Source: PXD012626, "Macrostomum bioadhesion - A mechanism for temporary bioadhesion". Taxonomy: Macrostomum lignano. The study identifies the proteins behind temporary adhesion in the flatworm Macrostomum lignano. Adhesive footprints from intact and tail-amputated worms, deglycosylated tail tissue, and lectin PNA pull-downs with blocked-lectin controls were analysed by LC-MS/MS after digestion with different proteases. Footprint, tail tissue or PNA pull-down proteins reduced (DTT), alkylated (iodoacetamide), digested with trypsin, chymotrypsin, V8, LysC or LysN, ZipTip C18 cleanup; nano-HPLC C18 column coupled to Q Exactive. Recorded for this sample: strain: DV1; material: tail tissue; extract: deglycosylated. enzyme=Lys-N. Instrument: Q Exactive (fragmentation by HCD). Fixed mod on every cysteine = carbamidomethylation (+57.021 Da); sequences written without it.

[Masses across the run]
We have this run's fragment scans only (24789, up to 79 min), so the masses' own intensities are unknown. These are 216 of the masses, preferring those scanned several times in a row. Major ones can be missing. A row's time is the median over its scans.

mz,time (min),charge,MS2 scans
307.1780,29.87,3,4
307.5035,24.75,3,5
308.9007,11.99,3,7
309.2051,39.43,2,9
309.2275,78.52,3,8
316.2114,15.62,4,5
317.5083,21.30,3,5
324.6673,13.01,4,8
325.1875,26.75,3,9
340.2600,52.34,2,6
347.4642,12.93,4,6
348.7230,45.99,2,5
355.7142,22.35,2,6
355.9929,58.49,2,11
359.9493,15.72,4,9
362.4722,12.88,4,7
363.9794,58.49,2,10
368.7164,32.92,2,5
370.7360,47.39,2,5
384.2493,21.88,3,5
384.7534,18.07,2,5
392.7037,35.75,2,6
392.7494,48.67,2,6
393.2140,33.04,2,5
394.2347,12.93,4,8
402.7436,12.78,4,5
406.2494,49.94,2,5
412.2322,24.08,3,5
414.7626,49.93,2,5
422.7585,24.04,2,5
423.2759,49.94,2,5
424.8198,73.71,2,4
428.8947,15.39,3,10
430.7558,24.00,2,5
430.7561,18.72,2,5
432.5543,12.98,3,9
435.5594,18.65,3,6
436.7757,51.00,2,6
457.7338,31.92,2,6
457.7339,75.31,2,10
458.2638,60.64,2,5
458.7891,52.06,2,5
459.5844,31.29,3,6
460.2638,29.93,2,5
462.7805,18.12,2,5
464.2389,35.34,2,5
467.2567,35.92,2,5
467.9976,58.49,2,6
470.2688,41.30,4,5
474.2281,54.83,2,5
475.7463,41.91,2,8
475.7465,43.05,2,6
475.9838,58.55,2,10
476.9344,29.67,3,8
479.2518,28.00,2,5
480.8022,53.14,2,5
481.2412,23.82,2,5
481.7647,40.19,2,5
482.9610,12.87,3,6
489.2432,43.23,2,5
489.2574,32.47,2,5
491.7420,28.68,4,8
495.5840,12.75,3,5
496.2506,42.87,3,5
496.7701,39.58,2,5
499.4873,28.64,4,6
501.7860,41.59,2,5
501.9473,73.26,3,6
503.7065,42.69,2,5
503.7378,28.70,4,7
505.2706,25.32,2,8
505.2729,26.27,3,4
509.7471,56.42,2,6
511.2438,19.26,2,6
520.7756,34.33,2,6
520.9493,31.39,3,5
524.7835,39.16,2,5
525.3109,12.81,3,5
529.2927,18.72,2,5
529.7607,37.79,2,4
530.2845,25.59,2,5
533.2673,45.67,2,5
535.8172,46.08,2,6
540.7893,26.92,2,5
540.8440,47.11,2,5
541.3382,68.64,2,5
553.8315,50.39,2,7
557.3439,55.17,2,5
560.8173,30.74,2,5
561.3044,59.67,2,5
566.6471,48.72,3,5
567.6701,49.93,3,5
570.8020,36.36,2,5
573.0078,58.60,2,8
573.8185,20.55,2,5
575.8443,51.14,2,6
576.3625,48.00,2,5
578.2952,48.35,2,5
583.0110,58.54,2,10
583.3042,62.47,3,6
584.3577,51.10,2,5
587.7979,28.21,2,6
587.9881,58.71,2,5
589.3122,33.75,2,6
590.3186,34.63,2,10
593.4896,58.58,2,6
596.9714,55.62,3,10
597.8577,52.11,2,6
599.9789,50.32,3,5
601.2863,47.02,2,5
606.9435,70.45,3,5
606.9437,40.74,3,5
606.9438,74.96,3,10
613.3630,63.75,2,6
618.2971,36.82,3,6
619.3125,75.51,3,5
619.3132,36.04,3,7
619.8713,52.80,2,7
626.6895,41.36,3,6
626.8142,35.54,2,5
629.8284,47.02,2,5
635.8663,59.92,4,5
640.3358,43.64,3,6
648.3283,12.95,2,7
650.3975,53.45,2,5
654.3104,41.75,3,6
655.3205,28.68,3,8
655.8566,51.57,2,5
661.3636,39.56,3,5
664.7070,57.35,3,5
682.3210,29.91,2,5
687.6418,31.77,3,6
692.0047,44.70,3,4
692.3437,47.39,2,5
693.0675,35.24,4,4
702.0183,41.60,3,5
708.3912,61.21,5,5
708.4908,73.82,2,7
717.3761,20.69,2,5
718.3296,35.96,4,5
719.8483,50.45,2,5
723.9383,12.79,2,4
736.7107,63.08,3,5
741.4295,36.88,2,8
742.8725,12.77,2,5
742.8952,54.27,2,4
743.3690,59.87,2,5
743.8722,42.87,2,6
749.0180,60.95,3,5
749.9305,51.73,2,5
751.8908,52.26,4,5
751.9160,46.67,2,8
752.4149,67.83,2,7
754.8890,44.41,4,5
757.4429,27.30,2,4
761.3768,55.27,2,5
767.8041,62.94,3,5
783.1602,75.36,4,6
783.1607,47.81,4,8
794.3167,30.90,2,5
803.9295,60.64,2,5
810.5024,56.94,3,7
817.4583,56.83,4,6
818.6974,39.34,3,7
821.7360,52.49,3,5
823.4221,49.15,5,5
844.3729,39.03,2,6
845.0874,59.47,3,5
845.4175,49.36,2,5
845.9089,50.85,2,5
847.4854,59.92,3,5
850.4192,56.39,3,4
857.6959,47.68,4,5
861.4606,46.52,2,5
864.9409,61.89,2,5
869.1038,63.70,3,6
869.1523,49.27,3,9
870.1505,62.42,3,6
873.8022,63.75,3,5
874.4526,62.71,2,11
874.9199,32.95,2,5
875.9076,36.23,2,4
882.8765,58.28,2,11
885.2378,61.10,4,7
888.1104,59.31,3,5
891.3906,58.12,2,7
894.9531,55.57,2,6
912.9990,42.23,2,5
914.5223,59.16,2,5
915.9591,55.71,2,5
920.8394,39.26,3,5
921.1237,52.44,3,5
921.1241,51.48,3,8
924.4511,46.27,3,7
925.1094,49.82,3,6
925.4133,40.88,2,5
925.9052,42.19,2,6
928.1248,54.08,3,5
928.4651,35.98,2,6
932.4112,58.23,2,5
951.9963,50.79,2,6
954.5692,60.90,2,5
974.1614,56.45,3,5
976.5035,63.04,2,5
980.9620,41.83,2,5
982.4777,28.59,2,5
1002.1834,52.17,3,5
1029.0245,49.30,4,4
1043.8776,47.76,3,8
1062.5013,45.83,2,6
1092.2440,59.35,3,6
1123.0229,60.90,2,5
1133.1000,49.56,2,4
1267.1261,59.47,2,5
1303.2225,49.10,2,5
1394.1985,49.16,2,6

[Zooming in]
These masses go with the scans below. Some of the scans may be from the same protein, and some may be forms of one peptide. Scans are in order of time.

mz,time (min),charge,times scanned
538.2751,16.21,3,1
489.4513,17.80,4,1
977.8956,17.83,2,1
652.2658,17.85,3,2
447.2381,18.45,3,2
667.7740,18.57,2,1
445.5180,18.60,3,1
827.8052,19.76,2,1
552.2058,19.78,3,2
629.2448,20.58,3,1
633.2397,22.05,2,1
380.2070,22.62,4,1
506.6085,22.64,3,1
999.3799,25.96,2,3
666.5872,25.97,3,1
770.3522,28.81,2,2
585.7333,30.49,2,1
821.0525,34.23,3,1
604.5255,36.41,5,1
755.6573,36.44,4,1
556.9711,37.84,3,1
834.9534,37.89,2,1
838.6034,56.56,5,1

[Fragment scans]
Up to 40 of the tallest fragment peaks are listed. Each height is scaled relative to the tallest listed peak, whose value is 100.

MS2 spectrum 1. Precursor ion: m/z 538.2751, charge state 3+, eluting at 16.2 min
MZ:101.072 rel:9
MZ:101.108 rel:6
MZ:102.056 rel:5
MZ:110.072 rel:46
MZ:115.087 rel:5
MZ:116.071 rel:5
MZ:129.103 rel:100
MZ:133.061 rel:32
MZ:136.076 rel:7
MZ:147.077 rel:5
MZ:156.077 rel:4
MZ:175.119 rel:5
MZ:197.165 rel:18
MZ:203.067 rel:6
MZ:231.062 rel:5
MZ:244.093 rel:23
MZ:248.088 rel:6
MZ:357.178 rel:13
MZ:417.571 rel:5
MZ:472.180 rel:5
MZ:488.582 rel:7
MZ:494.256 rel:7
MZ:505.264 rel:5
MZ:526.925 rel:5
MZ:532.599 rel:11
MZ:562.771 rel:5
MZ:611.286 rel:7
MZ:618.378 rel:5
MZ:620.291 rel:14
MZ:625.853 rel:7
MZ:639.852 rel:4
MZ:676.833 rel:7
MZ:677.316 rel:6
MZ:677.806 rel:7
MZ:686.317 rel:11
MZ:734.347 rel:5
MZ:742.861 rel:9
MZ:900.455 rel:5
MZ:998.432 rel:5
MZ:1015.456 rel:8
Putative IDs:
#1 KIDQIAQRSTHSDN, confident, 99%
Protein: I-set domain-containing protein (A0A1I8HKZ0)
Peak identities:
101.072	imm. Q
101.108	a(1)+
110.072	imm. H
133.061	y(1)+
231.062	y(2)-NH3+
248.088	y(2)+
357.178	int. IDQ
472.180	y(4)+
532.599	prec-NH3+++
620.291	y(11)-NH3++
639.852	b(11)++
677.316	y(12)-H2O++
677.806	y(12)-NH3++
686.317	y(12)++
734.347	y(13)-NH3++
742.861	y(13)++
998.432	y(9)-NH3+
1015.456	y(9)+

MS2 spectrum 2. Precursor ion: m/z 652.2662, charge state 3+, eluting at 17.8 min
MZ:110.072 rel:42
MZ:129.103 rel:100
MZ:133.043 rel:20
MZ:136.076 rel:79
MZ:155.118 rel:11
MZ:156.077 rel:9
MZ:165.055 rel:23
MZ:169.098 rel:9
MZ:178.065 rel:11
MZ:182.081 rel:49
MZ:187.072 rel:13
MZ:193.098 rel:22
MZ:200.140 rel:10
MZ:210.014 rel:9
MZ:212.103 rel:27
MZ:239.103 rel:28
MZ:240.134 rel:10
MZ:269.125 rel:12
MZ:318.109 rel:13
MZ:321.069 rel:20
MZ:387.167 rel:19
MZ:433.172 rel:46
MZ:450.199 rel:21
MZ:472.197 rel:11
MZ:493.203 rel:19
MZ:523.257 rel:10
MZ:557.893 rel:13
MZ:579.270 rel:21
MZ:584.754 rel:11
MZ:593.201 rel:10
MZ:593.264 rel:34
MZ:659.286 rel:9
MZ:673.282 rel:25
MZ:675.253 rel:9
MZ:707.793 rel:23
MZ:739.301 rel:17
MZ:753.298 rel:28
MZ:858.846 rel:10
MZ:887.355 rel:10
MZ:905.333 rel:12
Putative IDs:
#1 KATCCRDGVHCCPNGY, fairly confident, 90%
Protein: Granulin b (A0A1I8JF82)
Peak identities:
110.072	imm. H
133.043	imm. C(cam)
136.076	imm. Y
182.081	y(1)+
200.140	b(2)+
212.103	int. PN
239.103	y(2)+
269.125	int. PNG
321.069	int. CC
433.172	y(4)-NH3+
450.199	y(4)+
584.754	b(10)-NH3++
593.201	y(5)-NH3+
593.264	b(10)++
673.282	b(11)++
753.298	b(12)++
858.846	b(14)++
887.355	b(15)++
905.333	y(15)-NH3++

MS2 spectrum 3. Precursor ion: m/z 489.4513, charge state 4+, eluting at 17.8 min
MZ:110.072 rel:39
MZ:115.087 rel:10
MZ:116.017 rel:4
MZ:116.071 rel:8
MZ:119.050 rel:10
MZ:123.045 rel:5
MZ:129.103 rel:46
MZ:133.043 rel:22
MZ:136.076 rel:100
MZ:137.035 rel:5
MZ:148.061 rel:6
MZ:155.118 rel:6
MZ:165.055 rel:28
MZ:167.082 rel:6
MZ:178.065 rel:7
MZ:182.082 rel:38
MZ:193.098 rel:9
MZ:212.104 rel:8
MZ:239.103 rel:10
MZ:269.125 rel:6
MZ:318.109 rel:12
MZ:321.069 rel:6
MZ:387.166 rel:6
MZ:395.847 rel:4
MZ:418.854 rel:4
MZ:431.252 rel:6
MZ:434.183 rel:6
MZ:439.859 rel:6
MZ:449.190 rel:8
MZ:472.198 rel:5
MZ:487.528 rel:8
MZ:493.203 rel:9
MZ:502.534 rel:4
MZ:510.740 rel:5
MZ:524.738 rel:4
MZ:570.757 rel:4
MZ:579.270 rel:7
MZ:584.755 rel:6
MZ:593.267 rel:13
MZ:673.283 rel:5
Same neutral mass as scan 2, in a different charge state and at about the same time. Shared peaks include scan 2's b(10)++, b(11)++, y(1)+ and y(2)+.
Putative IDs:
#1 KATCCRDGVHCCPNGY, fairly confident, 90%
Protein: Granulin b (A0A1I8JF82)
Peak identities:
110.072	imm. H
133.043	imm. C(cam)
136.076	imm. Y
182.082	y(1)+
212.104	int. PN
239.103	y(2)+
269.125	int. PNG
321.069	int. CC
395.847	b(10)+++
449.190	b(11)+++
502.534	b(12)+++
524.738	b(9)++
584.755	b(10)-NH3++
593.267	b(10)++
673.283	b(11)++

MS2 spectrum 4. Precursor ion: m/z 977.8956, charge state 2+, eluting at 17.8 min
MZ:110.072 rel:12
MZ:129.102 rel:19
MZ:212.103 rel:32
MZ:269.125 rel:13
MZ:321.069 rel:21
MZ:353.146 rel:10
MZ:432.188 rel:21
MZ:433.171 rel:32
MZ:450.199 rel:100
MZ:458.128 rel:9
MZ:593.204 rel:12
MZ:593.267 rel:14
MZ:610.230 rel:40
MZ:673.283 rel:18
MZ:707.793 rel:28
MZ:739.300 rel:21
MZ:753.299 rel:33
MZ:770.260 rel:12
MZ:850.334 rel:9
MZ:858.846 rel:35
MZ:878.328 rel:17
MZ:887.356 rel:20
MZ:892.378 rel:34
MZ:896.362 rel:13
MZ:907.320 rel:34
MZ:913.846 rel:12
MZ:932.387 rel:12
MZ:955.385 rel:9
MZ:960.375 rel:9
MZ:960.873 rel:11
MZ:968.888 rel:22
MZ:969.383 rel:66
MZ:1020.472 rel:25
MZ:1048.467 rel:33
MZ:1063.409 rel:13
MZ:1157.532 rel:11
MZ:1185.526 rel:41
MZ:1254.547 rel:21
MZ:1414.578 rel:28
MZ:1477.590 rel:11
Same neutral mass as scan 2, in a different charge state and at about the same time. Recurring here: that scan's b(10)++, b(11)++, b(12)++, b(14)++, b(15)++ and y(4)+.
Putative IDs:
#1 KATCCRDGVHCCPNGY, confident, 99%
Protein: Granulin b (A0A1I8JF82)
Peak identities:
110.072	imm. H
212.103	int. PN
269.125	int. PNG
321.069	int. CC
353.146	y(3)+
432.188	y(4)-H2O+
433.171	y(4)-NH3+
450.199	y(4)+
458.128	int. HCC
593.204	y(5)-NH3+
593.267	b(10)++
610.230	y(5)+
673.283	b(11)++
753.299	b(12)++
770.260	y(6)+
850.334	b(14)-NH3++
858.846	b(14)++
878.328	y(14)++
887.356	b(15)++
892.378	b(7)+
907.320	y(7)+
913.846	y(15)++
968.888	prec-H2O++
969.383	prec-NH3++
1020.472	a(9)+
1048.467	b(9)+
1063.409	y(9)+
1157.532	a(10)+
1185.526	b(10)+

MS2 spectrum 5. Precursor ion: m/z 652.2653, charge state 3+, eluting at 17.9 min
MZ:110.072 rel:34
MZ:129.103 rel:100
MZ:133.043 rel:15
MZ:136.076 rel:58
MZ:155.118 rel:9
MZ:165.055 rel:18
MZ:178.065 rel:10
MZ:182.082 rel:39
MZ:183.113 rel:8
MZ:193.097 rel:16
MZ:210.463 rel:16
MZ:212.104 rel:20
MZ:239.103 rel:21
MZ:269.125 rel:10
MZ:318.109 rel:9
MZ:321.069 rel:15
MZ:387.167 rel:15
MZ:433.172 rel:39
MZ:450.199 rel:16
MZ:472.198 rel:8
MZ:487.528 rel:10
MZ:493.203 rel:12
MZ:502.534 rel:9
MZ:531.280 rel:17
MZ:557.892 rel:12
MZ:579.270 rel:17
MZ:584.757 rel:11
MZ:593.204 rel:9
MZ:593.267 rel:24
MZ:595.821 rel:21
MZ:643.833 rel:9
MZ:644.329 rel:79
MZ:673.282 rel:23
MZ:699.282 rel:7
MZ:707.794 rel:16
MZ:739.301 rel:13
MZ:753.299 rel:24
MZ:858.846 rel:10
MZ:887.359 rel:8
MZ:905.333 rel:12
The same neutral mass as scan 3, at another charge and at about the same time. The peaks in common include that scan's b(10)++, b(11)++, y(1)+ and y(2)+.
Putative IDs:
#1 KATCCRDGVHCCPNGY, fairly confident, 90%
Protein: Granulin b (A0A1I8JF82)
Peak identities:
110.072	imm. H
133.043	imm. C(cam)
136.076	imm. Y
182.082	y(1)+
183.113	b(2)-NH3+
212.104	int. PN
239.103	y(2)+
269.125	int. PNG
321.069	int. CC
433.172	y(4)-NH3+
450.199	y(4)+
584.757	b(10)-NH3++
593.204	y(5)-NH3+
593.267	b(10)++
673.282	b(11)++
753.299	b(12)++
858.846	b(14)++
887.359	b(15)++
905.333	y(15)-NH3++

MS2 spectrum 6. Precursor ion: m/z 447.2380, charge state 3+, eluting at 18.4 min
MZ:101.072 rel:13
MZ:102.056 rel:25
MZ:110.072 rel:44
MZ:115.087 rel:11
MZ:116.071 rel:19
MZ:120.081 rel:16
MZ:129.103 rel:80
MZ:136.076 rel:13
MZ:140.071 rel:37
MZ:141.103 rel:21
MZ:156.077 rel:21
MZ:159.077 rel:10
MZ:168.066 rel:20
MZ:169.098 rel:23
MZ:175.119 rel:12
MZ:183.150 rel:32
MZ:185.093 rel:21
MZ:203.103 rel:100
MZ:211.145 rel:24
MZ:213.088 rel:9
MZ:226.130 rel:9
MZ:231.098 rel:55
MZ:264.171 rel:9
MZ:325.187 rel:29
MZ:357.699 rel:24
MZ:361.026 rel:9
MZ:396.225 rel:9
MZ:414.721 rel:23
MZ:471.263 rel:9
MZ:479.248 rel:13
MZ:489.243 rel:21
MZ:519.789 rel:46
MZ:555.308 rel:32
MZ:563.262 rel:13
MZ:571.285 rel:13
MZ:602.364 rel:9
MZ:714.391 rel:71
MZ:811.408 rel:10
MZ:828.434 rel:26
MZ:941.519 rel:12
Putative IDs: no peptide assigned

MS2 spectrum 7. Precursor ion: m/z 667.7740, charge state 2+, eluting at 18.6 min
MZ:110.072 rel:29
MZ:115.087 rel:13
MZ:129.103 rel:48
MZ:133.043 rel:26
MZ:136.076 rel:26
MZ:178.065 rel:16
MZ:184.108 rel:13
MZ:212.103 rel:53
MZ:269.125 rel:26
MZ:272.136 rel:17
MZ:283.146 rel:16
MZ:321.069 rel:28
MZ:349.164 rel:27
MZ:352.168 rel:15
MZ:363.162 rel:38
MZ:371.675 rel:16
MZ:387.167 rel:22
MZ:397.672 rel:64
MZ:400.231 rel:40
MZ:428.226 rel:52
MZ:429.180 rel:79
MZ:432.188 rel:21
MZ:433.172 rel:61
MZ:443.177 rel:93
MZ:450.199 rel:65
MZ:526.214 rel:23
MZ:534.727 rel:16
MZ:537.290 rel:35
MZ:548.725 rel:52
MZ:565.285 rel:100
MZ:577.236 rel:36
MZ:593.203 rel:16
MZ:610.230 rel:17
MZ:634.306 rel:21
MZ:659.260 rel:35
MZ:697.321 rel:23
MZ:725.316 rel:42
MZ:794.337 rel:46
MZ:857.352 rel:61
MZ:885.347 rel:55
Against scan 5, this peptide measures about 620.24 Da lighter. Recurring here: scan 5's y(4)+. Moved by the same mass, divided by the ion's charge: that scan's b(10)++ to 283.146 (b(5)++ here), b(11)++ to 363.162 (b(6)++ here), b(12)++ to 443.177 (b(7)++ here), b(14)++ to 548.725 (b(9)++ here), b(15)++ to 577.236 (b(10)++ here).
Putative IDs:
#1 RDGVHCCPNGY, confident, 99%
Protein: Granulin b (A0A1I8JF82)
Peak identities:
110.072	imm. H
133.043	imm. C(cam)
136.076	imm. Y
184.108	int. PN-CO
212.103	int. PN
269.125	int. PNG
272.136	b(2)+
283.146	b(5)++
321.069	int. CC
363.162	b(6)++
400.231	a(4)+
428.226	b(4)+
432.188	y(4)-H2O+
433.172	y(4)-NH3+
443.177	b(7)++
450.199	y(4)+
537.290	a(5)+
548.725	b(9)++
565.285	b(5)+
577.236	b(10)++
593.203	y(5)-NH3+
610.230	y(5)+
659.260	prec-NH3++
697.321	a(6)+
725.316	b(6)+
857.352	a(7)+
885.347	b(7)+

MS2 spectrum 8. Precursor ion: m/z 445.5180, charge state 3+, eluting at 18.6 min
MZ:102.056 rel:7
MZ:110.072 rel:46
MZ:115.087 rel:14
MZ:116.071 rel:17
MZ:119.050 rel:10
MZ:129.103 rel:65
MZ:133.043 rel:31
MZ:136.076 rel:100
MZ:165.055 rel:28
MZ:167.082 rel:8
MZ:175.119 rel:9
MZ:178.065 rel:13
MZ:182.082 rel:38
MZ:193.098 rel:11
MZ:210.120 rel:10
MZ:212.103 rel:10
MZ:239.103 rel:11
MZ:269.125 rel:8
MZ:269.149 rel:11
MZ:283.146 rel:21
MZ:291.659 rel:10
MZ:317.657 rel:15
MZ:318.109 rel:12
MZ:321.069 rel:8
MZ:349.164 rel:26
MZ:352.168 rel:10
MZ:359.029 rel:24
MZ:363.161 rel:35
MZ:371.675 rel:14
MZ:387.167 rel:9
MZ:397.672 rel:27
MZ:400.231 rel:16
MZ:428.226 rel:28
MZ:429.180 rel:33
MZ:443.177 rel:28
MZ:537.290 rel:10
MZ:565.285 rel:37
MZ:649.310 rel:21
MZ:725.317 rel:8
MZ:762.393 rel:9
The same neutral mass as scan 7, in a different charge state and at about the same time. Recurring here: scan 7's b(4)+, b(5)+, b(5)++, b(6)+, b(6)++ and b(7)++.
Putative IDs:
#1 RDGVHCCPNGY, confident, 99%
Protein: Granulin b (A0A1I8JF82)
Peak identities:
110.072	imm. H
133.043	imm. C(cam)
136.076	imm. Y
182.082	y(1)+
212.103	int. PN
239.103	y(2)+
269.125	int. PNG
283.146	b(5)++
321.069	int. CC
363.161	b(6)++
400.231	a(4)+
428.226	b(4)+
443.177	b(7)++
537.290	a(5)+
565.285	b(5)+
725.317	b(6)+

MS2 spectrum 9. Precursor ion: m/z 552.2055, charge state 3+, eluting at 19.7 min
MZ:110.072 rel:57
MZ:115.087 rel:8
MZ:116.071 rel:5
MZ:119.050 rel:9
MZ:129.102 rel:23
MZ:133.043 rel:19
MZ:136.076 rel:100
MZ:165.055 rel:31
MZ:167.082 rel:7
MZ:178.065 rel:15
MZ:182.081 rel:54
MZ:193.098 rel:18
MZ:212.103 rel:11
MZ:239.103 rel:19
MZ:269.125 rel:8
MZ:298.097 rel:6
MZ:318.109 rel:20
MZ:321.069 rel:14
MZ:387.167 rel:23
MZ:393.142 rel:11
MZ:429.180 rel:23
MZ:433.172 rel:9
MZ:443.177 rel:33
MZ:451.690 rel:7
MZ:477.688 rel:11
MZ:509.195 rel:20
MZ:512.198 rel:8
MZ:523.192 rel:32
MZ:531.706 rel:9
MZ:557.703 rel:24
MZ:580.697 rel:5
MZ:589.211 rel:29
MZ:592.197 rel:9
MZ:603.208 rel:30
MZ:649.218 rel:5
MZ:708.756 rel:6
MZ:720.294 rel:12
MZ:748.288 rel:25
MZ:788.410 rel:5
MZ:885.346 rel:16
Against scan 5, this peptide measures about 300.18 Da lighter. Recurring here: scan 5's y(1)+ and y(2)+. Shifted by that mass, divided by the ion's charge: scan 5's b(10)++ to 443.177 (b(7)++ here), b(11)++ to 523.192 (b(8)++ here), b(12)++ to 603.208 (b(9)++ here), b(14)++ to 708.756 (b(11)++ here).
Putative IDs:
#1 CCRDGVHCCPNGY, confident, 99%
Protein: Granulin b (A0A1I8JF82)
Peak identities:
110.072	imm. H
133.043	a(1)+
136.076	imm. Y
182.081	y(1)+
212.103	int. PN
239.103	y(2)+
269.125	int. PNG
298.097	int. HC
321.069	b(2)+
433.172	y(4)-NH3+
443.177	b(7)++
523.192	b(8)++
592.197	b(4)+
603.208	b(9)++
649.218	b(5)+
708.756	b(11)++
720.294	a(6)+
748.288	b(6)+
885.346	b(7)+

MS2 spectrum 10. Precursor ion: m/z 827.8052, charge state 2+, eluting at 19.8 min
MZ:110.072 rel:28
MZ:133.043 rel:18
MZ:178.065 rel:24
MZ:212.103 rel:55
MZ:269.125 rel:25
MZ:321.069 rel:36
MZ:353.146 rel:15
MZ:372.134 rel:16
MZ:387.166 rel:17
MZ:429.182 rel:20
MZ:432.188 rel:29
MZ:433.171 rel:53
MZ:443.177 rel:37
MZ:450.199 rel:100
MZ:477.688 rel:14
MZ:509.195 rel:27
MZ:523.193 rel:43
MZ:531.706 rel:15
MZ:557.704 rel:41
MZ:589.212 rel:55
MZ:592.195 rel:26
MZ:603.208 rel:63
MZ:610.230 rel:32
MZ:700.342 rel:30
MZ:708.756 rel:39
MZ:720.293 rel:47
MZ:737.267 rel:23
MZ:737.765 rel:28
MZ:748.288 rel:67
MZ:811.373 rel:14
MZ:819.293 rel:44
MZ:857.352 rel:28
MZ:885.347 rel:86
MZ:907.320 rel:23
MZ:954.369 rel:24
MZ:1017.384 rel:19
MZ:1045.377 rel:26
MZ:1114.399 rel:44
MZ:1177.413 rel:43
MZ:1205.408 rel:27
Same neutral mass as scan 9, in a different charge state and at about the same time. Shared peaks include that scan's b(2)+, b(4)+, b(6)+, b(7)+, b(7)++, b(8)++, b(9)++ and b(11)++.
Putative IDs:
#1 CCRDGVHCCPNGY, confident, 99%
Protein: Granulin b (A0A1I8JF82)
Peak identities:
110.072	imm. H
133.043	a(1)+
212.103	int. PN
269.125	int. PNG
321.069	b(2)+
353.146	y(3)+
372.134	int. CPN
432.188	y(4)-H2O+
433.171	y(4)-NH3+
443.177	b(7)++
450.199	y(4)+
523.193	b(8)++
592.195	b(4)+
603.208	b(9)++
610.230	y(5)+
708.756	b(11)++
720.293	a(6)+
737.267	b(12)++
737.765	b(12)++ isotope
748.288	b(6)+
819.293	prec-NH3++
857.352	a(7)+
885.347	b(7)+
907.320	y(7)+
1017.384	a(8)+
1045.377	b(8)+
1177.413	a(9)+
1205.408	b(9)+

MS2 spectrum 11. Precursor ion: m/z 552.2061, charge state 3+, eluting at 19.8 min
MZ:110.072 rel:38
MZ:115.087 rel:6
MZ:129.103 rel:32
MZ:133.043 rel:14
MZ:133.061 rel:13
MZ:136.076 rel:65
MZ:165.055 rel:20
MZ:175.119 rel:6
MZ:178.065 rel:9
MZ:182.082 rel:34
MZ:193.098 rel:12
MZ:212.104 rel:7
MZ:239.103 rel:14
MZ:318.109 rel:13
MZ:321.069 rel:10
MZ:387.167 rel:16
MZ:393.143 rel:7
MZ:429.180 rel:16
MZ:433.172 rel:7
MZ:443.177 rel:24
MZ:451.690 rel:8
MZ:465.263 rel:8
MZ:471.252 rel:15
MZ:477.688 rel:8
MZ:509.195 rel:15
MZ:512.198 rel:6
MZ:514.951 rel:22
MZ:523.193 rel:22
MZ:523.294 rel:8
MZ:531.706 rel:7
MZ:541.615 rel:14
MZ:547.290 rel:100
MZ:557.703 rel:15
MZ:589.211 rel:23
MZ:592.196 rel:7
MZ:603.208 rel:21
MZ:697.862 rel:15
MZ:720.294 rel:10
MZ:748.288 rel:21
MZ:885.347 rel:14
The same neutral mass as scan 10, at another charge and at about the same time. The peaks in common include scan 10's b(2)+, b(4)+, b(6)+, b(7)+, b(7)++, b(8)++ and b(9)++.
Putative IDs:
#1 CCRDGVHCCPNGY, confident, 99%
Protein: Granulin b (A0A1I8JF82)
Peak identities:
110.072	imm. H
133.043	a(1)+
136.076	imm. Y
182.082	y(1)+
212.104	int. PN
239.103	y(2)+
321.069	b(2)+
433.172	y(4)-NH3+
443.177	b(7)++
523.193	b(8)++
592.196	b(4)+
603.208	b(9)++
720.294	a(6)+
748.288	b(6)+
885.347	b(7)+

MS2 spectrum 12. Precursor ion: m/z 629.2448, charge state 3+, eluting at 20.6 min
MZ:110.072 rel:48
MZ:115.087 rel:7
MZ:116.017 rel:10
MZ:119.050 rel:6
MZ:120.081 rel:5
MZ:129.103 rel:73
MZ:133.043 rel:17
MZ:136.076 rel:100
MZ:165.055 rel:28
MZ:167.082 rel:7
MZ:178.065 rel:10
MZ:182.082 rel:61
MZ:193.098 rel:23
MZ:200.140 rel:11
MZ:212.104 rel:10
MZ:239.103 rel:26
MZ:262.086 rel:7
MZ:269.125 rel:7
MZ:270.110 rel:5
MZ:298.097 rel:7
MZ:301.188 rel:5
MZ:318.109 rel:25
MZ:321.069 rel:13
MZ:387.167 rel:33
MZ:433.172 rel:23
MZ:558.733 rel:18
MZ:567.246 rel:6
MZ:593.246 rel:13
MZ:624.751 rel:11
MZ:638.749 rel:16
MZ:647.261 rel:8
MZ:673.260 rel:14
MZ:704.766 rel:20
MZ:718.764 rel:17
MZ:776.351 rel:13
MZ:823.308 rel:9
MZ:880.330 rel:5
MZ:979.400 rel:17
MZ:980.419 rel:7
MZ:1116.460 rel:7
Putative IDs:
#1 KATCCSDGVHCCPNGY, confident, 99%
Protein: Granulin b (A0A1I8JF82)
Peak identities:
110.072	imm. H
133.043	imm. C(cam)
136.076	imm. Y
182.082	y(1)+
200.140	b(2)+
212.104	int. PN
239.103	y(2)+
262.086	int. TC
269.125	int. PNG
298.097	int. HC
301.188	b(3)+
321.069	int. CC
433.172	y(4)-NH3+
558.733	b(10)++
638.749	b(11)++
718.764	b(12)++
823.308	b(7)+
880.330	b(8)+
979.400	b(9)+
1116.460	b(10)+

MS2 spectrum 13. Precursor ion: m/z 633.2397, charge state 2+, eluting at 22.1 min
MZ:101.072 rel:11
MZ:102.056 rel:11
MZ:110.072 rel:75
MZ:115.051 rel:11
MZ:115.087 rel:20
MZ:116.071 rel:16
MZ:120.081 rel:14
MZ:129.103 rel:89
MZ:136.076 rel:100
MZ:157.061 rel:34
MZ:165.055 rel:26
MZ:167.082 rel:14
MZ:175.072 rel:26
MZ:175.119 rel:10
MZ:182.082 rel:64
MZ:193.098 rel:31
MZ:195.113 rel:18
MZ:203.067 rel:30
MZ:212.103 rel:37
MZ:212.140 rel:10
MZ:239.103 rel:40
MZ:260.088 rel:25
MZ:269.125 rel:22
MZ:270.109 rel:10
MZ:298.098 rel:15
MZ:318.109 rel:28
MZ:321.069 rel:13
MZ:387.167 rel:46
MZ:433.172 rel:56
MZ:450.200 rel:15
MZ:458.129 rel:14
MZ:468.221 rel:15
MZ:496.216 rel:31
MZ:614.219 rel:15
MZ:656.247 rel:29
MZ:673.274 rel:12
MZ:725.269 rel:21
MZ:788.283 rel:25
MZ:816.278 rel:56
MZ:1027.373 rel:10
Against scan 12, the neutral mass is about 620.25 Da lighter. Shared peaks include that scan's y(1)+ and y(2)+. Moved by the same mass: that scan's b(7)+ to 203.067 (b(2)+ here), b(8)+ to 260.088 (b(3)+ here), b(10)+ to 496.216 (b(5)+ here).
Putative IDs:
#1 SDGVHCCPNGY, confident, 99%
Protein: Granulin b (A0A1I8JF82)
Peak identities:
110.072	imm. H
136.076	imm. Y
175.072	a(2)+
182.082	y(1)+
203.067	b(2)+
212.103	int. PN
239.103	y(2)+
260.088	b(3)+
269.125	int. PNG
298.098	int. HC
321.069	int. CC
433.172	y(4)-NH3+
450.200	y(4)+
458.129	int. HCC
468.221	a(5)+
496.216	b(5)+
656.247	b(6)+
788.283	a(7)+
816.278	b(7)+
1027.373	b(9)+

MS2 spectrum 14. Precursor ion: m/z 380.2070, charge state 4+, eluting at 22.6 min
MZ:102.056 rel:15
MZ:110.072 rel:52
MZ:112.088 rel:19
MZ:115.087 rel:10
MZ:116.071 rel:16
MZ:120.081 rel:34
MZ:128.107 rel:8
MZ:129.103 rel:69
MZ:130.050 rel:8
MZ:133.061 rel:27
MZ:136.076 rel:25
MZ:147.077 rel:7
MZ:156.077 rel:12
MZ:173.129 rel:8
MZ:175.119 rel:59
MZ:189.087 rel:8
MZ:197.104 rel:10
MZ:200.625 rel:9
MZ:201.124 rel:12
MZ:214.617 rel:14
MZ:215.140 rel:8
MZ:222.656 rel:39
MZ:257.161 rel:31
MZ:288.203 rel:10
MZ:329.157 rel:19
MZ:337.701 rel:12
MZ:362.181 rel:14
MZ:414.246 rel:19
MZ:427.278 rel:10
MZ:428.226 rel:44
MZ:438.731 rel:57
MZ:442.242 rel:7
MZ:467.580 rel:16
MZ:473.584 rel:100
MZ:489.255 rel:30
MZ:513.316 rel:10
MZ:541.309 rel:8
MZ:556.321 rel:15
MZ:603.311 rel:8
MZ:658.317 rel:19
Putative IDs:
#1 VGRDITDSTELRR, confident, 99%
Protein: Dyp-type peroxidase C-terminal domain-containing protein (BOX15_Mlig007230g1, A0A267FRU4)
Peak identities:
102.056	imm. E
112.088	imm. R-NH3
129.103	a(2)+
175.119	y(1)+
189.087	int. ST
214.617	b(4)++
215.140	int. IT
222.656	y(3)++
329.157	int. GRD
337.701	y(5)++
427.278	y(3)-NH3+
428.226	b(4)+
438.731	y(7)++
442.242	int. GRDI
473.584	y(12)+++
489.255	y(8)++
513.316	a(5)+
541.309	b(5)+
556.321	y(4)-NH3+
603.311	y(10)++

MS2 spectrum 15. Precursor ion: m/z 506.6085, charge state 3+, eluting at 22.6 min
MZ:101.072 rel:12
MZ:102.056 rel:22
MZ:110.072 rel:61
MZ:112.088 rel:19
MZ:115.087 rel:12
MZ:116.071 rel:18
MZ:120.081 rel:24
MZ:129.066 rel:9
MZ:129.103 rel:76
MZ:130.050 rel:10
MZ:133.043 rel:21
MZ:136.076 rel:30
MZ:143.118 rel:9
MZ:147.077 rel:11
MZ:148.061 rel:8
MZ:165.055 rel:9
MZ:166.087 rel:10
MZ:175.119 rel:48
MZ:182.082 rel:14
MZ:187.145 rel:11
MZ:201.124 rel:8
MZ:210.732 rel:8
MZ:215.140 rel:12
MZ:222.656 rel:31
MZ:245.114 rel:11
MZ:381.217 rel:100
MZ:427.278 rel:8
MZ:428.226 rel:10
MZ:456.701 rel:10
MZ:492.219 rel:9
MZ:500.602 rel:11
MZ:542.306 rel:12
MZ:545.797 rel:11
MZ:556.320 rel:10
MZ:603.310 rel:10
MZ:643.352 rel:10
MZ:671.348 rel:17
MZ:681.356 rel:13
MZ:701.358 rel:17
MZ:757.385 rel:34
The same neutral mass as scan 14, at another charge and at about the same time. Shared peaks include scan 14's b(4)+, y(1)+, y(3)++ and y(10)++.
Putative IDs:
#1 VGRDITDSTELRR, confident, 99%
Protein: Dyp-type peroxidase C-terminal domain-containing protein (BOX15_Mlig007230g1, A0A267FRU4)
Peak identities:
102.056	imm. E
112.088	imm. R-NH3
129.103	a(2)+
175.119	y(1)+
187.145	int. IT-CO
215.140	int. IT
222.656	y(3)++
381.217	y(6)++
427.278	y(3)-NH3+
428.226	b(4)+
500.602	prec-H2O+++
545.797	y(9)++
556.320	y(4)-NH3+
603.310	y(10)++
681.356	y(11)++
701.358	y(12)-NH3++
757.385	b(7)+

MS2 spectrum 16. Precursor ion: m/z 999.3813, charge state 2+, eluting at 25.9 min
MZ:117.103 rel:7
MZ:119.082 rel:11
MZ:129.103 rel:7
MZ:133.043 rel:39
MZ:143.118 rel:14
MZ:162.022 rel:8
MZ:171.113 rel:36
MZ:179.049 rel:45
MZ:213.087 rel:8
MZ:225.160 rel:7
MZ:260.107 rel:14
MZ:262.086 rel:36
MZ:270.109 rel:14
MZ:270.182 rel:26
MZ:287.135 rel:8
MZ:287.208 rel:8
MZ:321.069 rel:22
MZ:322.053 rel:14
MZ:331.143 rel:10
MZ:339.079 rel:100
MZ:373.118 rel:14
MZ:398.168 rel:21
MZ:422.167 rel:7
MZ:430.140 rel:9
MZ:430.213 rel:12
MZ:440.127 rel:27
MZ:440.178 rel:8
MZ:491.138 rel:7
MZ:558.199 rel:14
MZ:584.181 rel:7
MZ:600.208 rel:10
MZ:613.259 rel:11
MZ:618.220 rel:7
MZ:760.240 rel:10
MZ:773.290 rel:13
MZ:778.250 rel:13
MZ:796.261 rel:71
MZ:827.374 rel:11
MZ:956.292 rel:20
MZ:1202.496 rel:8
Putative IDs:
#1 AVVCPDGQSQCPDGSTCC, confident, 99%
Protein: Granulin b (A0A1I8JF82)
Peak identities:
133.043	imm. C(cam)
143.118	a(2)+
171.113	b(2)+
179.049	y(1)+
213.087	int. PD
260.107	int. VC
262.086	int. TC
270.109	int. PDG
270.182	b(3)+
321.069	y(2)-H2O+
339.079	y(2)+
373.118	int. CPD
398.168	int. PDGQ
430.140	int. CPDG
430.213	b(4)+
440.127	y(3)+
584.181	y(5)+
613.259	int. PDGQSQ
618.220	int. PDGSTC
778.250	y(7)-H2O+
796.261	y(7)+
827.374	b(8)+
956.292	y(8)+
1202.496	b(11)+

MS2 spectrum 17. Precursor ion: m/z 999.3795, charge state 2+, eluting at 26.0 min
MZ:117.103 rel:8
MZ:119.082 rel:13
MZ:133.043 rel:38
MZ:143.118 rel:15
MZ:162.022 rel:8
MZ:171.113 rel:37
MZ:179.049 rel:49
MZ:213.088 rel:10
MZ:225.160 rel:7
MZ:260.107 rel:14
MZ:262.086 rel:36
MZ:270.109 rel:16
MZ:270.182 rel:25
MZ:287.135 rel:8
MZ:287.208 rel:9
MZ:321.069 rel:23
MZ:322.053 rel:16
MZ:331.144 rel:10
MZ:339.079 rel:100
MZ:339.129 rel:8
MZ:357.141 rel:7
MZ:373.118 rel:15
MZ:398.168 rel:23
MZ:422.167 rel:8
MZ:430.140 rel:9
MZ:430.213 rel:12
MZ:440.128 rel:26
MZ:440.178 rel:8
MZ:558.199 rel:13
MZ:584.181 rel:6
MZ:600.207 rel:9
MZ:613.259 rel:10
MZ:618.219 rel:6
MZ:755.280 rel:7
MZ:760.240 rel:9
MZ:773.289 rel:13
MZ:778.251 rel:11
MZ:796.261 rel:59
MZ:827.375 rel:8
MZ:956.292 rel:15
The same precursor as scan 16 and at about the same time. Shared peaks include scan 16's b(4)+, b(8)+, y(1)+, y(2)+, y(3)+, y(5)+, y(7)+ and y(8)+.
Putative IDs:
#1 AVVCPDGQSQCPDGSTCC, confident, 99%
Protein: Granulin b (A0A1I8JF82)
Peak identities:
133.043	imm. C(cam)
143.118	a(2)+
171.113	b(2)+
179.049	y(1)+
213.088	int. PD
260.107	int. VC
262.086	int. TC
270.109	int. PDG
270.182	b(3)+
321.069	y(2)-H2O+
339.079	y(2)+
357.141	int. PDGS
373.118	int. CPD
398.168	int. PDGQ
430.140	int. CPDG
430.213	b(4)+
440.128	y(3)+
584.181	y(5)+
613.259	int. PDGQSQ
618.219	int. PDGSTC
778.251	y(7)-H2O+
796.261	y(7)+
827.375	b(8)+
956.292	y(8)+

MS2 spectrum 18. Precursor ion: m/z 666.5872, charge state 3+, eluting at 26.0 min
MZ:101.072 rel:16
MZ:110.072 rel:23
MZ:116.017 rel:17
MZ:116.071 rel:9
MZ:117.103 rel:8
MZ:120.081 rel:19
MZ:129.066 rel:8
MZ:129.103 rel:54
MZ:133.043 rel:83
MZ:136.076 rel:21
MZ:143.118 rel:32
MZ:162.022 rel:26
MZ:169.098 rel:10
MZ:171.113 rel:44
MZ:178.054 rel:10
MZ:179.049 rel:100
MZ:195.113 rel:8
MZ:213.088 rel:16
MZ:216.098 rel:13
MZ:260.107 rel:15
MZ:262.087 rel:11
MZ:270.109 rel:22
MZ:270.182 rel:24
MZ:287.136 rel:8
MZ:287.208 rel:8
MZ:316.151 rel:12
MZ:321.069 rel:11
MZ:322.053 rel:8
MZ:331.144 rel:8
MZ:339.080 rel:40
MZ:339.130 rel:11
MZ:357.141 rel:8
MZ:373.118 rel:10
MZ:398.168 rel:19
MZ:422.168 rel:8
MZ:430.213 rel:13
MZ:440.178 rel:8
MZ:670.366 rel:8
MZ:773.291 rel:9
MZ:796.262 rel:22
The same neutral mass as scan 17, at another charge and at about the same time. Shared peaks include that scan's b(2)+, b(3)+, b(4)+, y(1)+, y(2)+ and y(7)+.
Putative IDs:
#1 AVVCPDGQSQCPDGSTCC, fairly confident, 90%
Protein: Granulin b (A0A1I8JF82)
Peak identities:
101.072	imm. Q
133.043	imm. C(cam)
143.118	a(2)+
171.113	b(2)+
179.049	y(1)+
270.109	int. PDG
270.182	b(3)+
321.069	y(2)-H2O+
339.080	y(2)+
357.141	int. PDGS
373.118	int. CPD
398.168	int. PDGQ
430.213	b(4)+
796.262	y(7)+

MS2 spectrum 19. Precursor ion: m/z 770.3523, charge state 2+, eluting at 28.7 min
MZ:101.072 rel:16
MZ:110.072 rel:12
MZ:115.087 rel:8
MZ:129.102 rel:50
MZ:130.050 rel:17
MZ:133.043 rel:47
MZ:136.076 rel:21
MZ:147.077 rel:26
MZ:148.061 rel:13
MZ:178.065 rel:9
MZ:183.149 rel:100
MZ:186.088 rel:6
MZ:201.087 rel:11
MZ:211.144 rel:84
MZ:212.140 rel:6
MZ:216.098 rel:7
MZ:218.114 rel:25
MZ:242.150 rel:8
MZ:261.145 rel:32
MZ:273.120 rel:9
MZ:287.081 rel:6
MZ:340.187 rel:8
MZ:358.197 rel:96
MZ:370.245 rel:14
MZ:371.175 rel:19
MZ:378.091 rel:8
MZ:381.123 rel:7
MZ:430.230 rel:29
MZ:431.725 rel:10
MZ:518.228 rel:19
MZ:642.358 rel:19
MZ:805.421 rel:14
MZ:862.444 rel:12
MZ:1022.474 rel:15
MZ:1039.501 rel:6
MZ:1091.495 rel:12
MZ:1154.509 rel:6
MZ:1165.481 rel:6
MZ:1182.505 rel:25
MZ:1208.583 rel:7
Putative IDs:
#1 KLQSGQYGCCPLE, confident, 99%
Protein: Granulin b (A0A1I8JF82)
Peak identities:
101.072	imm. Q
130.050	y(1)-H2O+
133.043	imm. C(cam)
136.076	imm. Y
148.061	y(1)+
261.145	y(2)+
273.120	int. QSG
340.187	y(3)-H2O+
358.197	y(3)+
370.245	b(3)+
371.175	int. CPL
378.091	int. GCC
381.123	int. YGC
431.725	b(8)++
518.228	y(4)+
642.358	b(6)+
805.421	b(7)+
862.444	b(8)+
1022.474	b(9)+
1154.509	a(10)+
1165.481	b(10)-NH3+
1182.505	b(10)+

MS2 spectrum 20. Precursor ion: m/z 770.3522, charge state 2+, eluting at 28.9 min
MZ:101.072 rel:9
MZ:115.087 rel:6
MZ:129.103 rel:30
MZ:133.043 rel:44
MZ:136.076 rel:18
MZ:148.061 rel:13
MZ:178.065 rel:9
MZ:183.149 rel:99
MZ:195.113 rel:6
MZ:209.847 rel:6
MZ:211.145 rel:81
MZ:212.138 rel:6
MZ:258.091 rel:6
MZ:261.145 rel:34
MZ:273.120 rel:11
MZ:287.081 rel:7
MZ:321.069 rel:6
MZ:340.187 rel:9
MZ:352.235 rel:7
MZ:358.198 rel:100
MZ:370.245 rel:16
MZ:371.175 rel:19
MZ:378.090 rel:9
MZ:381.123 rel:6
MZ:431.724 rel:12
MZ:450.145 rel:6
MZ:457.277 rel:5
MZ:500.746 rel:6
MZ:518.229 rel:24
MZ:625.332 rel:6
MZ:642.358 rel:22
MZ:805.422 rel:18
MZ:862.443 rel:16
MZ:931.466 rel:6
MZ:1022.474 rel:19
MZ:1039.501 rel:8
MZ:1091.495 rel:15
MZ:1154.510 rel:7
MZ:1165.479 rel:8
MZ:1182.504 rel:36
Same precursor as scan 19 and at about the same time. Shared peaks include scan 19's b(8)+, b(8)++, b(9)+, b(10)+, y(1)+, y(2)+, y(3)+ and y(4)+.
Putative IDs:
#1 KLQSGQYGCCPLE, confident, 99%
Protein: Granulin b (A0A1I8JF82)
Peak identities:
101.072	imm. Q
133.043	imm. C(cam)
136.076	imm. Y
148.061	y(1)+
183.149	int. PL-CO
211.145	int. PL
258.091	int. CP
261.145	y(2)+
273.120	int. QSG
321.069	int. CC
340.187	y(3)-H2O+
352.235	b(3)-H2O+
358.198	y(3)+
370.245	b(3)+
371.175	int. CPL
378.090	int. GCC
381.123	int. YGC
431.724	b(8)++
457.277	b(4)+
518.229	y(4)+
625.332	b(6)-NH3+
642.358	b(6)+
805.422	b(7)+
862.443	b(8)+
1022.474	b(9)+
1154.510	a(10)+
1165.479	b(10)-NH3+
1182.504	b(10)+

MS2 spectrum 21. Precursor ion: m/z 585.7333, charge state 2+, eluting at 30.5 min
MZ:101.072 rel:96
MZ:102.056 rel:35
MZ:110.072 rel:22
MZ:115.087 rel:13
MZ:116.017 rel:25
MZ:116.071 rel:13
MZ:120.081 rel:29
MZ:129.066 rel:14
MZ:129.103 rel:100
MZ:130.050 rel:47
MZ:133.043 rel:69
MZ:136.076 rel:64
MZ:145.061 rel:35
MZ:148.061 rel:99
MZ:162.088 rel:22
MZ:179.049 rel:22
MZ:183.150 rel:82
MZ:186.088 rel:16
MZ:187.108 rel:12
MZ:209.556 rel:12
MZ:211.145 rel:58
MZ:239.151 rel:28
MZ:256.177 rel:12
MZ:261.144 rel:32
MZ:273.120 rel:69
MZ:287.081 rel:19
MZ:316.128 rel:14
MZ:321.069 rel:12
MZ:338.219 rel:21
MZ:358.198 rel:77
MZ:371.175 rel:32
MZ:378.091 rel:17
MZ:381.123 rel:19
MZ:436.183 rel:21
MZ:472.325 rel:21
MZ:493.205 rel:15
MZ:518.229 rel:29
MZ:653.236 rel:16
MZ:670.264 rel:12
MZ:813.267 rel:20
Compared with scan 20, the neutral mass is about 369.24 Da lighter. Recurring here: scan 20's y(1)+, y(2)+, y(3)+ and y(4)+. Shifted by that mass: scan 20's b(6)+ to 273.120 (b(3)+ here), b(7)+ to 436.183 (b(4)+ here), b(8)+ to 493.205 (b(5)+ here), b(9)+ to 653.236 (b(6)+ here), b(10)+ to 813.267 (b(7)+ here).
Putative IDs:
#1 SGQYGCCPLE, confident, 99%
Protein: Granulin b (A0A1I8JF82)
Peak identities:
101.072	imm. Q
102.056	imm. E
130.050	y(1)-H2O+
133.043	imm. C(cam)
136.076	imm. Y
145.061	b(2)+
148.061	y(1)+
261.144	y(2)+
273.120	b(3)+
358.198	y(3)+
371.175	int. CPL
378.091	int. GCC
381.123	int. YGC
436.183	b(4)+
493.205	b(5)+
518.229	y(4)+
653.236	b(6)+
813.267	b(7)+

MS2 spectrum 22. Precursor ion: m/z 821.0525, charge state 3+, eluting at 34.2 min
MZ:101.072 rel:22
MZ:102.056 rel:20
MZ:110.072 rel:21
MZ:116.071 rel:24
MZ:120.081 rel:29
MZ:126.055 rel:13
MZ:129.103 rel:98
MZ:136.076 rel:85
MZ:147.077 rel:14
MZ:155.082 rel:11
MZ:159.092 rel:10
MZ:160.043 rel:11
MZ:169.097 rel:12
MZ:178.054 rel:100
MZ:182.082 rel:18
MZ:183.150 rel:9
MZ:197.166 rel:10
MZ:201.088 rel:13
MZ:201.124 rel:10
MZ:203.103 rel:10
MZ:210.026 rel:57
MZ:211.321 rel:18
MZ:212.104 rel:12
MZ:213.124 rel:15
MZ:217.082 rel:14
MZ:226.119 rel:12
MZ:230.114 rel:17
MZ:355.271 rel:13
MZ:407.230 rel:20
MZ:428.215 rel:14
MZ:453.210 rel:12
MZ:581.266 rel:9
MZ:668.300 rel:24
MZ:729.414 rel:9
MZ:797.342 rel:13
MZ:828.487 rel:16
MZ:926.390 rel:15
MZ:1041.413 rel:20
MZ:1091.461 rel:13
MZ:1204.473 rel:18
Putative IDs:
#1 KLISEGTVTQAEYDEESQRYD, confident, 99%
Protein: 2-oxoglutarate dehydrogenase, mitochondrial (A0A1I8G180)
Peak identities:
101.072	imm. Q
102.056	imm. E
136.076	imm. Y
355.271	b(3)+
453.210	y(3)+
581.266	y(4)+
668.300	y(5)+
729.414	b(7)+
797.342	y(6)+
828.487	b(8)+
926.390	y(7)+
1041.413	y(8)+
1204.473	y(9)+

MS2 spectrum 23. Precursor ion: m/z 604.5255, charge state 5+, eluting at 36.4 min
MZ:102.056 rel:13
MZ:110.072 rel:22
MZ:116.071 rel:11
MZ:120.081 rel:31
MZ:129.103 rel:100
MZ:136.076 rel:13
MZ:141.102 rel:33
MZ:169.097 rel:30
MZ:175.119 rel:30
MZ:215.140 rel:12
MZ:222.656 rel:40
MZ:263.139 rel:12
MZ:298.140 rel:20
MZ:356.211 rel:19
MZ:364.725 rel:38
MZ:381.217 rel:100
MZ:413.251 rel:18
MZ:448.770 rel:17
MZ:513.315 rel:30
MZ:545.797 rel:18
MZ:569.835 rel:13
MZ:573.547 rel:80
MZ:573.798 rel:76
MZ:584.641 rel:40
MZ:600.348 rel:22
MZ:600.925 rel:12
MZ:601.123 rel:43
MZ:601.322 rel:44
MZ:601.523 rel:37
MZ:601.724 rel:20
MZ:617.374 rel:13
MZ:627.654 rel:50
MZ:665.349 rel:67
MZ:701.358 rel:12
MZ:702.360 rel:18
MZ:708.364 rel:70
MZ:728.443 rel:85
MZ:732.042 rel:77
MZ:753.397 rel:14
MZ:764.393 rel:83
Against scan 15, this peptide measures about 1500.79 Da heavier. Shared peaks include scan 15's y(1)+, y(3)++, y(6)++ and y(9)++.
Putative IDs:
#1 KIRDSKPAELESFVGRDITDSTELRR, fairly confident, 90%
Protein: Dyp-type peroxidase C-terminal domain-containing protein (BOX15_Mlig007230g1, A0A267FRU4)
Peak identities:
102.056	imm. E
120.081	imm. F
141.102	int. PA-CO
169.097	int. PA
175.119	y(1)+
215.140	int. IT
222.656	y(3)++
298.140	int. PAE
356.211	b(6)-NH3++
364.725	b(6)++
381.217	y(6)++
413.251	b(7)++
448.770	b(8)++
513.315	b(4)+
545.797	y(9)++
569.835	b(10)++
584.641	y(15)+++
600.348	b(5)+
600.925	prec-H2O^5
601.123	prec-NH3^5
601.322	prec-NH3^5 isotope
601.523	prec-NH3^5 2nd isotope
601.724	prec-NH3^5 3rd isotope
627.654	y(16)+++
665.349	y(17)+++
701.358	y(12)-NH3++
708.364	y(18)+++
728.443	b(6)+
732.042	y(19)+++
753.397	b(20)+++
764.393	y(20)+++

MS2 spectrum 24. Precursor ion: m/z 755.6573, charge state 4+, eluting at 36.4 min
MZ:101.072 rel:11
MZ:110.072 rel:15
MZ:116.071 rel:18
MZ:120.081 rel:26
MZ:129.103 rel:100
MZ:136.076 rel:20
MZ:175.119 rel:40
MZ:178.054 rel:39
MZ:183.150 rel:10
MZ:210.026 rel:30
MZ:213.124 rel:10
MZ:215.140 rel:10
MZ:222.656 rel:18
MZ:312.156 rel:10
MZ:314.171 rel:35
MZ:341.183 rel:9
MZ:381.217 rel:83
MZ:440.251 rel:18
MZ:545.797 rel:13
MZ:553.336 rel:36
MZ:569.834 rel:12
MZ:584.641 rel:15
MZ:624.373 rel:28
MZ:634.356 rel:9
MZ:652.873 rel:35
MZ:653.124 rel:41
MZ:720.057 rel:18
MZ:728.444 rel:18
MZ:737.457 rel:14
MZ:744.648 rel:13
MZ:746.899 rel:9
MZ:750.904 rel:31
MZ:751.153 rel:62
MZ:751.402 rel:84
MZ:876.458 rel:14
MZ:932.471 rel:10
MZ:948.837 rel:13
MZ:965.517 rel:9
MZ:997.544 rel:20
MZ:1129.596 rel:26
Putative IDs:
#1 KIRDSKPAELESFVGRDITDSTELRR via the M+1 peak, fairly confident, 90%
Protein: Dyp-type peroxidase C-terminal domain-containing protein (BOX15_Mlig007230g1, A0A267FRU4)
Peak identities:
120.081	imm. F
175.119	y(1)+
215.140	int. IT
222.656	y(3)++
314.171	int. AEL
381.217	y(6)++
545.797	y(9)++
569.834	b(10)++
584.641	y(15)+++
634.356	b(11)++
728.444	b(6)+
750.904	prec-H2O++++
751.153	prec-NH3++++
751.402	b(13)++
876.458	y(7)+
932.471	y(16)-NH3++
948.837	b(25)+++
1129.596	b(20)++

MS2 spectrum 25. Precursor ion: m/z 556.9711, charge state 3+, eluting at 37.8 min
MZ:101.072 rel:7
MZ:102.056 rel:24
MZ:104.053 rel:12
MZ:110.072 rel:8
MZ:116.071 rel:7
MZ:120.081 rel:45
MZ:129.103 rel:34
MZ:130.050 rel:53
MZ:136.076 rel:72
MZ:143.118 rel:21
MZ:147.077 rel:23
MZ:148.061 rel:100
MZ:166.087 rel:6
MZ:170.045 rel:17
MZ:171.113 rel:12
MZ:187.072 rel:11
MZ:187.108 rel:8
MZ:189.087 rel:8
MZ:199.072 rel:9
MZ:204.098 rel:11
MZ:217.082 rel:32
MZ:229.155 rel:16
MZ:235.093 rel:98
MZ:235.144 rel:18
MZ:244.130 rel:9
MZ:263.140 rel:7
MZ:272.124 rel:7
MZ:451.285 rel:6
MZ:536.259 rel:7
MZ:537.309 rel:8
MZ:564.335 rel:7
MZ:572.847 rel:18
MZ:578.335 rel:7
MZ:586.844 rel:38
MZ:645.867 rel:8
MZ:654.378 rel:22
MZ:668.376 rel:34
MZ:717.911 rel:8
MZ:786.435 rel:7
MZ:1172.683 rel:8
Putative IDs:
#1 KDIRKFLDGVYVSE, confident, 99%
Protein: Cysteine protease (A0A1I8G4J3)
Peak identities:
102.056	imm. E
120.081	imm. F
130.050	y(1)-H2O+
136.076	imm. Y
148.061	y(1)+
187.108	int. VS
217.082	y(2)-H2O+
235.093	y(2)+
235.144	int. VY-CO
244.130	b(2)+
263.140	int. VY
272.124	int. DGV
451.285	b(7)++
537.309	b(9)++
578.335	b(10)-NH3++
586.844	b(10)++
668.376	b(11)++
717.911	b(12)++
1172.683	b(10)+

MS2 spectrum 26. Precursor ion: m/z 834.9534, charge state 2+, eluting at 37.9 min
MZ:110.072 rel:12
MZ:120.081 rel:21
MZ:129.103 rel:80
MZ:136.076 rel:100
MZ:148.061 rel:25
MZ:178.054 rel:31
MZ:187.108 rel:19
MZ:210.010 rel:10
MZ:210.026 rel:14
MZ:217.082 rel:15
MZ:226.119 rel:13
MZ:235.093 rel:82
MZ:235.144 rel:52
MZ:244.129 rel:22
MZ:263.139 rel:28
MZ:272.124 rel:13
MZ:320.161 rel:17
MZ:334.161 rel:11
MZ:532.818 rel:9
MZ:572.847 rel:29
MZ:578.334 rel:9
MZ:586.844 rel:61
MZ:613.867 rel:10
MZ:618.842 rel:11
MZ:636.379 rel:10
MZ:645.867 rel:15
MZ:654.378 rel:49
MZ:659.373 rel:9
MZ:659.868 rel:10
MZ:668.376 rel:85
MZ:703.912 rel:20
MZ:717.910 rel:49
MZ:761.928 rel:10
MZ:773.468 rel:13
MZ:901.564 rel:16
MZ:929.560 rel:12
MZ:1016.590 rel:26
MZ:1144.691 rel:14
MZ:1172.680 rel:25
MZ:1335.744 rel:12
Same neutral mass as scan 25, at another charge and at about the same time. Shared peaks include that scan's b(2)+, b(10)+, b(10)++, b(11)++, b(12)++, y(1)+ and y(2)+.
Putative IDs:
#1 KDIRKFLDGVYVSE, confident, 99%
Protein: Cysteine protease (A0A1I8G4J3)
Peak identities:
120.081	imm. F
136.076	imm. Y
148.061	y(1)+
187.108	int. VS
217.082	y(2)-H2O+
226.119	b(2)-H2O+
235.093	y(2)+
235.144	int. VY-CO
244.129	b(2)+
263.139	int. VY
272.124	int. DGV
320.161	int. GVY
334.161	y(3)+
578.334	b(10)-NH3++
586.844	b(10)++
659.373	b(11)-H2O++
659.868	b(11)-NH3++
668.376	b(11)++
717.910	b(12)++
901.564	b(7)+
1016.590	b(8)+
1144.691	a(10)+
1172.680	b(10)+
1335.744	b(11)+

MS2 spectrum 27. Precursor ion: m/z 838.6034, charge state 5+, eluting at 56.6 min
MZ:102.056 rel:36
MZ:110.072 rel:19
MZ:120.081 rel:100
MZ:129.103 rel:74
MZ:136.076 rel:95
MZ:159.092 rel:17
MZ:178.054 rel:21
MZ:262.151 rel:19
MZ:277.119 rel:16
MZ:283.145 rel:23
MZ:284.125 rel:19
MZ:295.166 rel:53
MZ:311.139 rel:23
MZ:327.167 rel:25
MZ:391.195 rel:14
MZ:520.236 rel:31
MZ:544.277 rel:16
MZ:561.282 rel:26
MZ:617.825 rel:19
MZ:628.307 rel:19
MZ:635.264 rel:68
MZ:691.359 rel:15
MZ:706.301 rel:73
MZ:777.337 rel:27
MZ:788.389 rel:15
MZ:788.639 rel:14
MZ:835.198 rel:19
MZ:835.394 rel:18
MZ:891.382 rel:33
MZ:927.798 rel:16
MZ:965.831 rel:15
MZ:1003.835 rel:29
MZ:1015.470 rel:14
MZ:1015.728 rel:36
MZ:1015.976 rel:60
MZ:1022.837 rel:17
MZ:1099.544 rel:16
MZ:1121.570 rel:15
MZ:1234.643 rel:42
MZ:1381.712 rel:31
Putative IDs:
#1 KGSVRSFEDIYSFVYRNGRDLSGFIDGTENAADEESR via the M+2 peak, fairly confident, 85%
Protein: Dyp-type peroxidase C-terminal domain-containing protein (BOX15_Mlig007230g1, A0A267FRU4)
Peak identities:
102.056	imm. E
120.081	imm. F
136.076	imm. Y
262.151	y(2)+
277.119	int. FE
391.195	y(3)+
520.236	y(4)+
635.264	y(5)+
706.301	y(6)+
777.337	y(7)+
891.382	y(8)+
927.798	b(24)+++
1003.835	b(26)+++
1022.837	b(27)+++
1099.544	b(29)+++

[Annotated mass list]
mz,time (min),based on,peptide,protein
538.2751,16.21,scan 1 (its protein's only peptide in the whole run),KIDQIAQRSTHSDN,I-set domain-containing protein (A0A1I8HKZ0) (rests on one peptide)
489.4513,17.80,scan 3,KATCCRDGVHCCPNGY,Granulin b (A0A1I8JF82)
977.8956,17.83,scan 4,KATCCRDGVHCCPNGY,Granulin b (A0A1I8JF82)
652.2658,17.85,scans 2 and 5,KATCCRDGVHCCPNGY,Granulin b (A0A1I8JF82)
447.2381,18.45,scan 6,unlabelled,-
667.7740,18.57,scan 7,RDGVHCCPNGY,Granulin b (A0A1I8JF82)
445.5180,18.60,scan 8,RDGVHCCPNGY,Granulin b (A0A1I8JF82)
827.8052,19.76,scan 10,CCRDGVHCCPNGY,Granulin b (A0A1I8JF82)
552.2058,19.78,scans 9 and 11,CCRDGVHCCPNGY,Granulin b (A0A1I8JF82)
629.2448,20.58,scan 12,KATCCSDGVHCCPNGY,Granulin b (A0A1I8JF82)
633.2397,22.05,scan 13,SDGVHCCPNGY,Granulin b (A0A1I8JF82)
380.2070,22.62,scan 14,VGRDITDSTELRR,Dyp-type peroxidase C-terminal domain-containing protein (A0A267FRU4)
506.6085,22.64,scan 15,VGRDITDSTELRR,Dyp-type peroxidase C-terminal domain-containing protein (A0A267FRU4)
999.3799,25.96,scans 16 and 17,AVVCPDGQSQCPDGSTCC,Granulin b (A0A1I8JF82)
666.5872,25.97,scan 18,AVVCPDGQSQCPDGSTCC,Granulin b (A0A1I8JF82)
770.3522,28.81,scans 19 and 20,KLQSGQYGCCPLE,Granulin b (A0A1I8JF82)
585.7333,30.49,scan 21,SGQYGCCPLE,Granulin b (A0A1I8JF82)
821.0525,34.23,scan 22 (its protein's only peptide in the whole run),KLISEGTVTQAEYDEESQRYD,"2-oxoglutarate dehydrogenase, mitochondrial (A0A1I8G180) (rests on one peptide)"
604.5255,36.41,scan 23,KIRDSKPAELESFVGRDITDSTELRR,Dyp-type peroxidase C-terminal domain-containing protein (A0A267FRU4)
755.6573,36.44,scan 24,KIRDSKPAELESFVGRDITDSTELRR via the M+1 peak,Dyp-type peroxidase C-terminal domain-containing protein (A0A267FRU4)
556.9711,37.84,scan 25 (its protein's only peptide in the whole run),KDIRKFLDGVYVSE,Cysteine protease (A0A1I8G4J3) (rests on one peptide)
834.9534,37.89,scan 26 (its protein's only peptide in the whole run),KDIRKFLDGVYVSE,Cysteine protease (A0A1I8G4J3) (rests on one peptide)
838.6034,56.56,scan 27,KGSVRSFEDIYSFVYRNGRDLSGFIDGTENAADEESR via the M+2 peak,Dyp-type peroxidase C-terminal domain-containing protein (A0A267FRU4)

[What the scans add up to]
- Scans 2, 3, 4, 5, 7, 8, 9, 10, 11, 12, 13, 16, 17, 18, 19, 20 and 21: 8 peptides of Granulin b (A0A1I8JF82). These scans cover residues 31-59, 86-103 and 117-132 of its 574 residues.
- Scans 14, 15, 23, 24 and 27: 3 peptides of Dyp-type peroxidase C-terminal domain-containing protein (BOX15_Mlig007230g1, A0A267FRU4). These scans cover residues 204-240 and 264-289 of its 384 residues.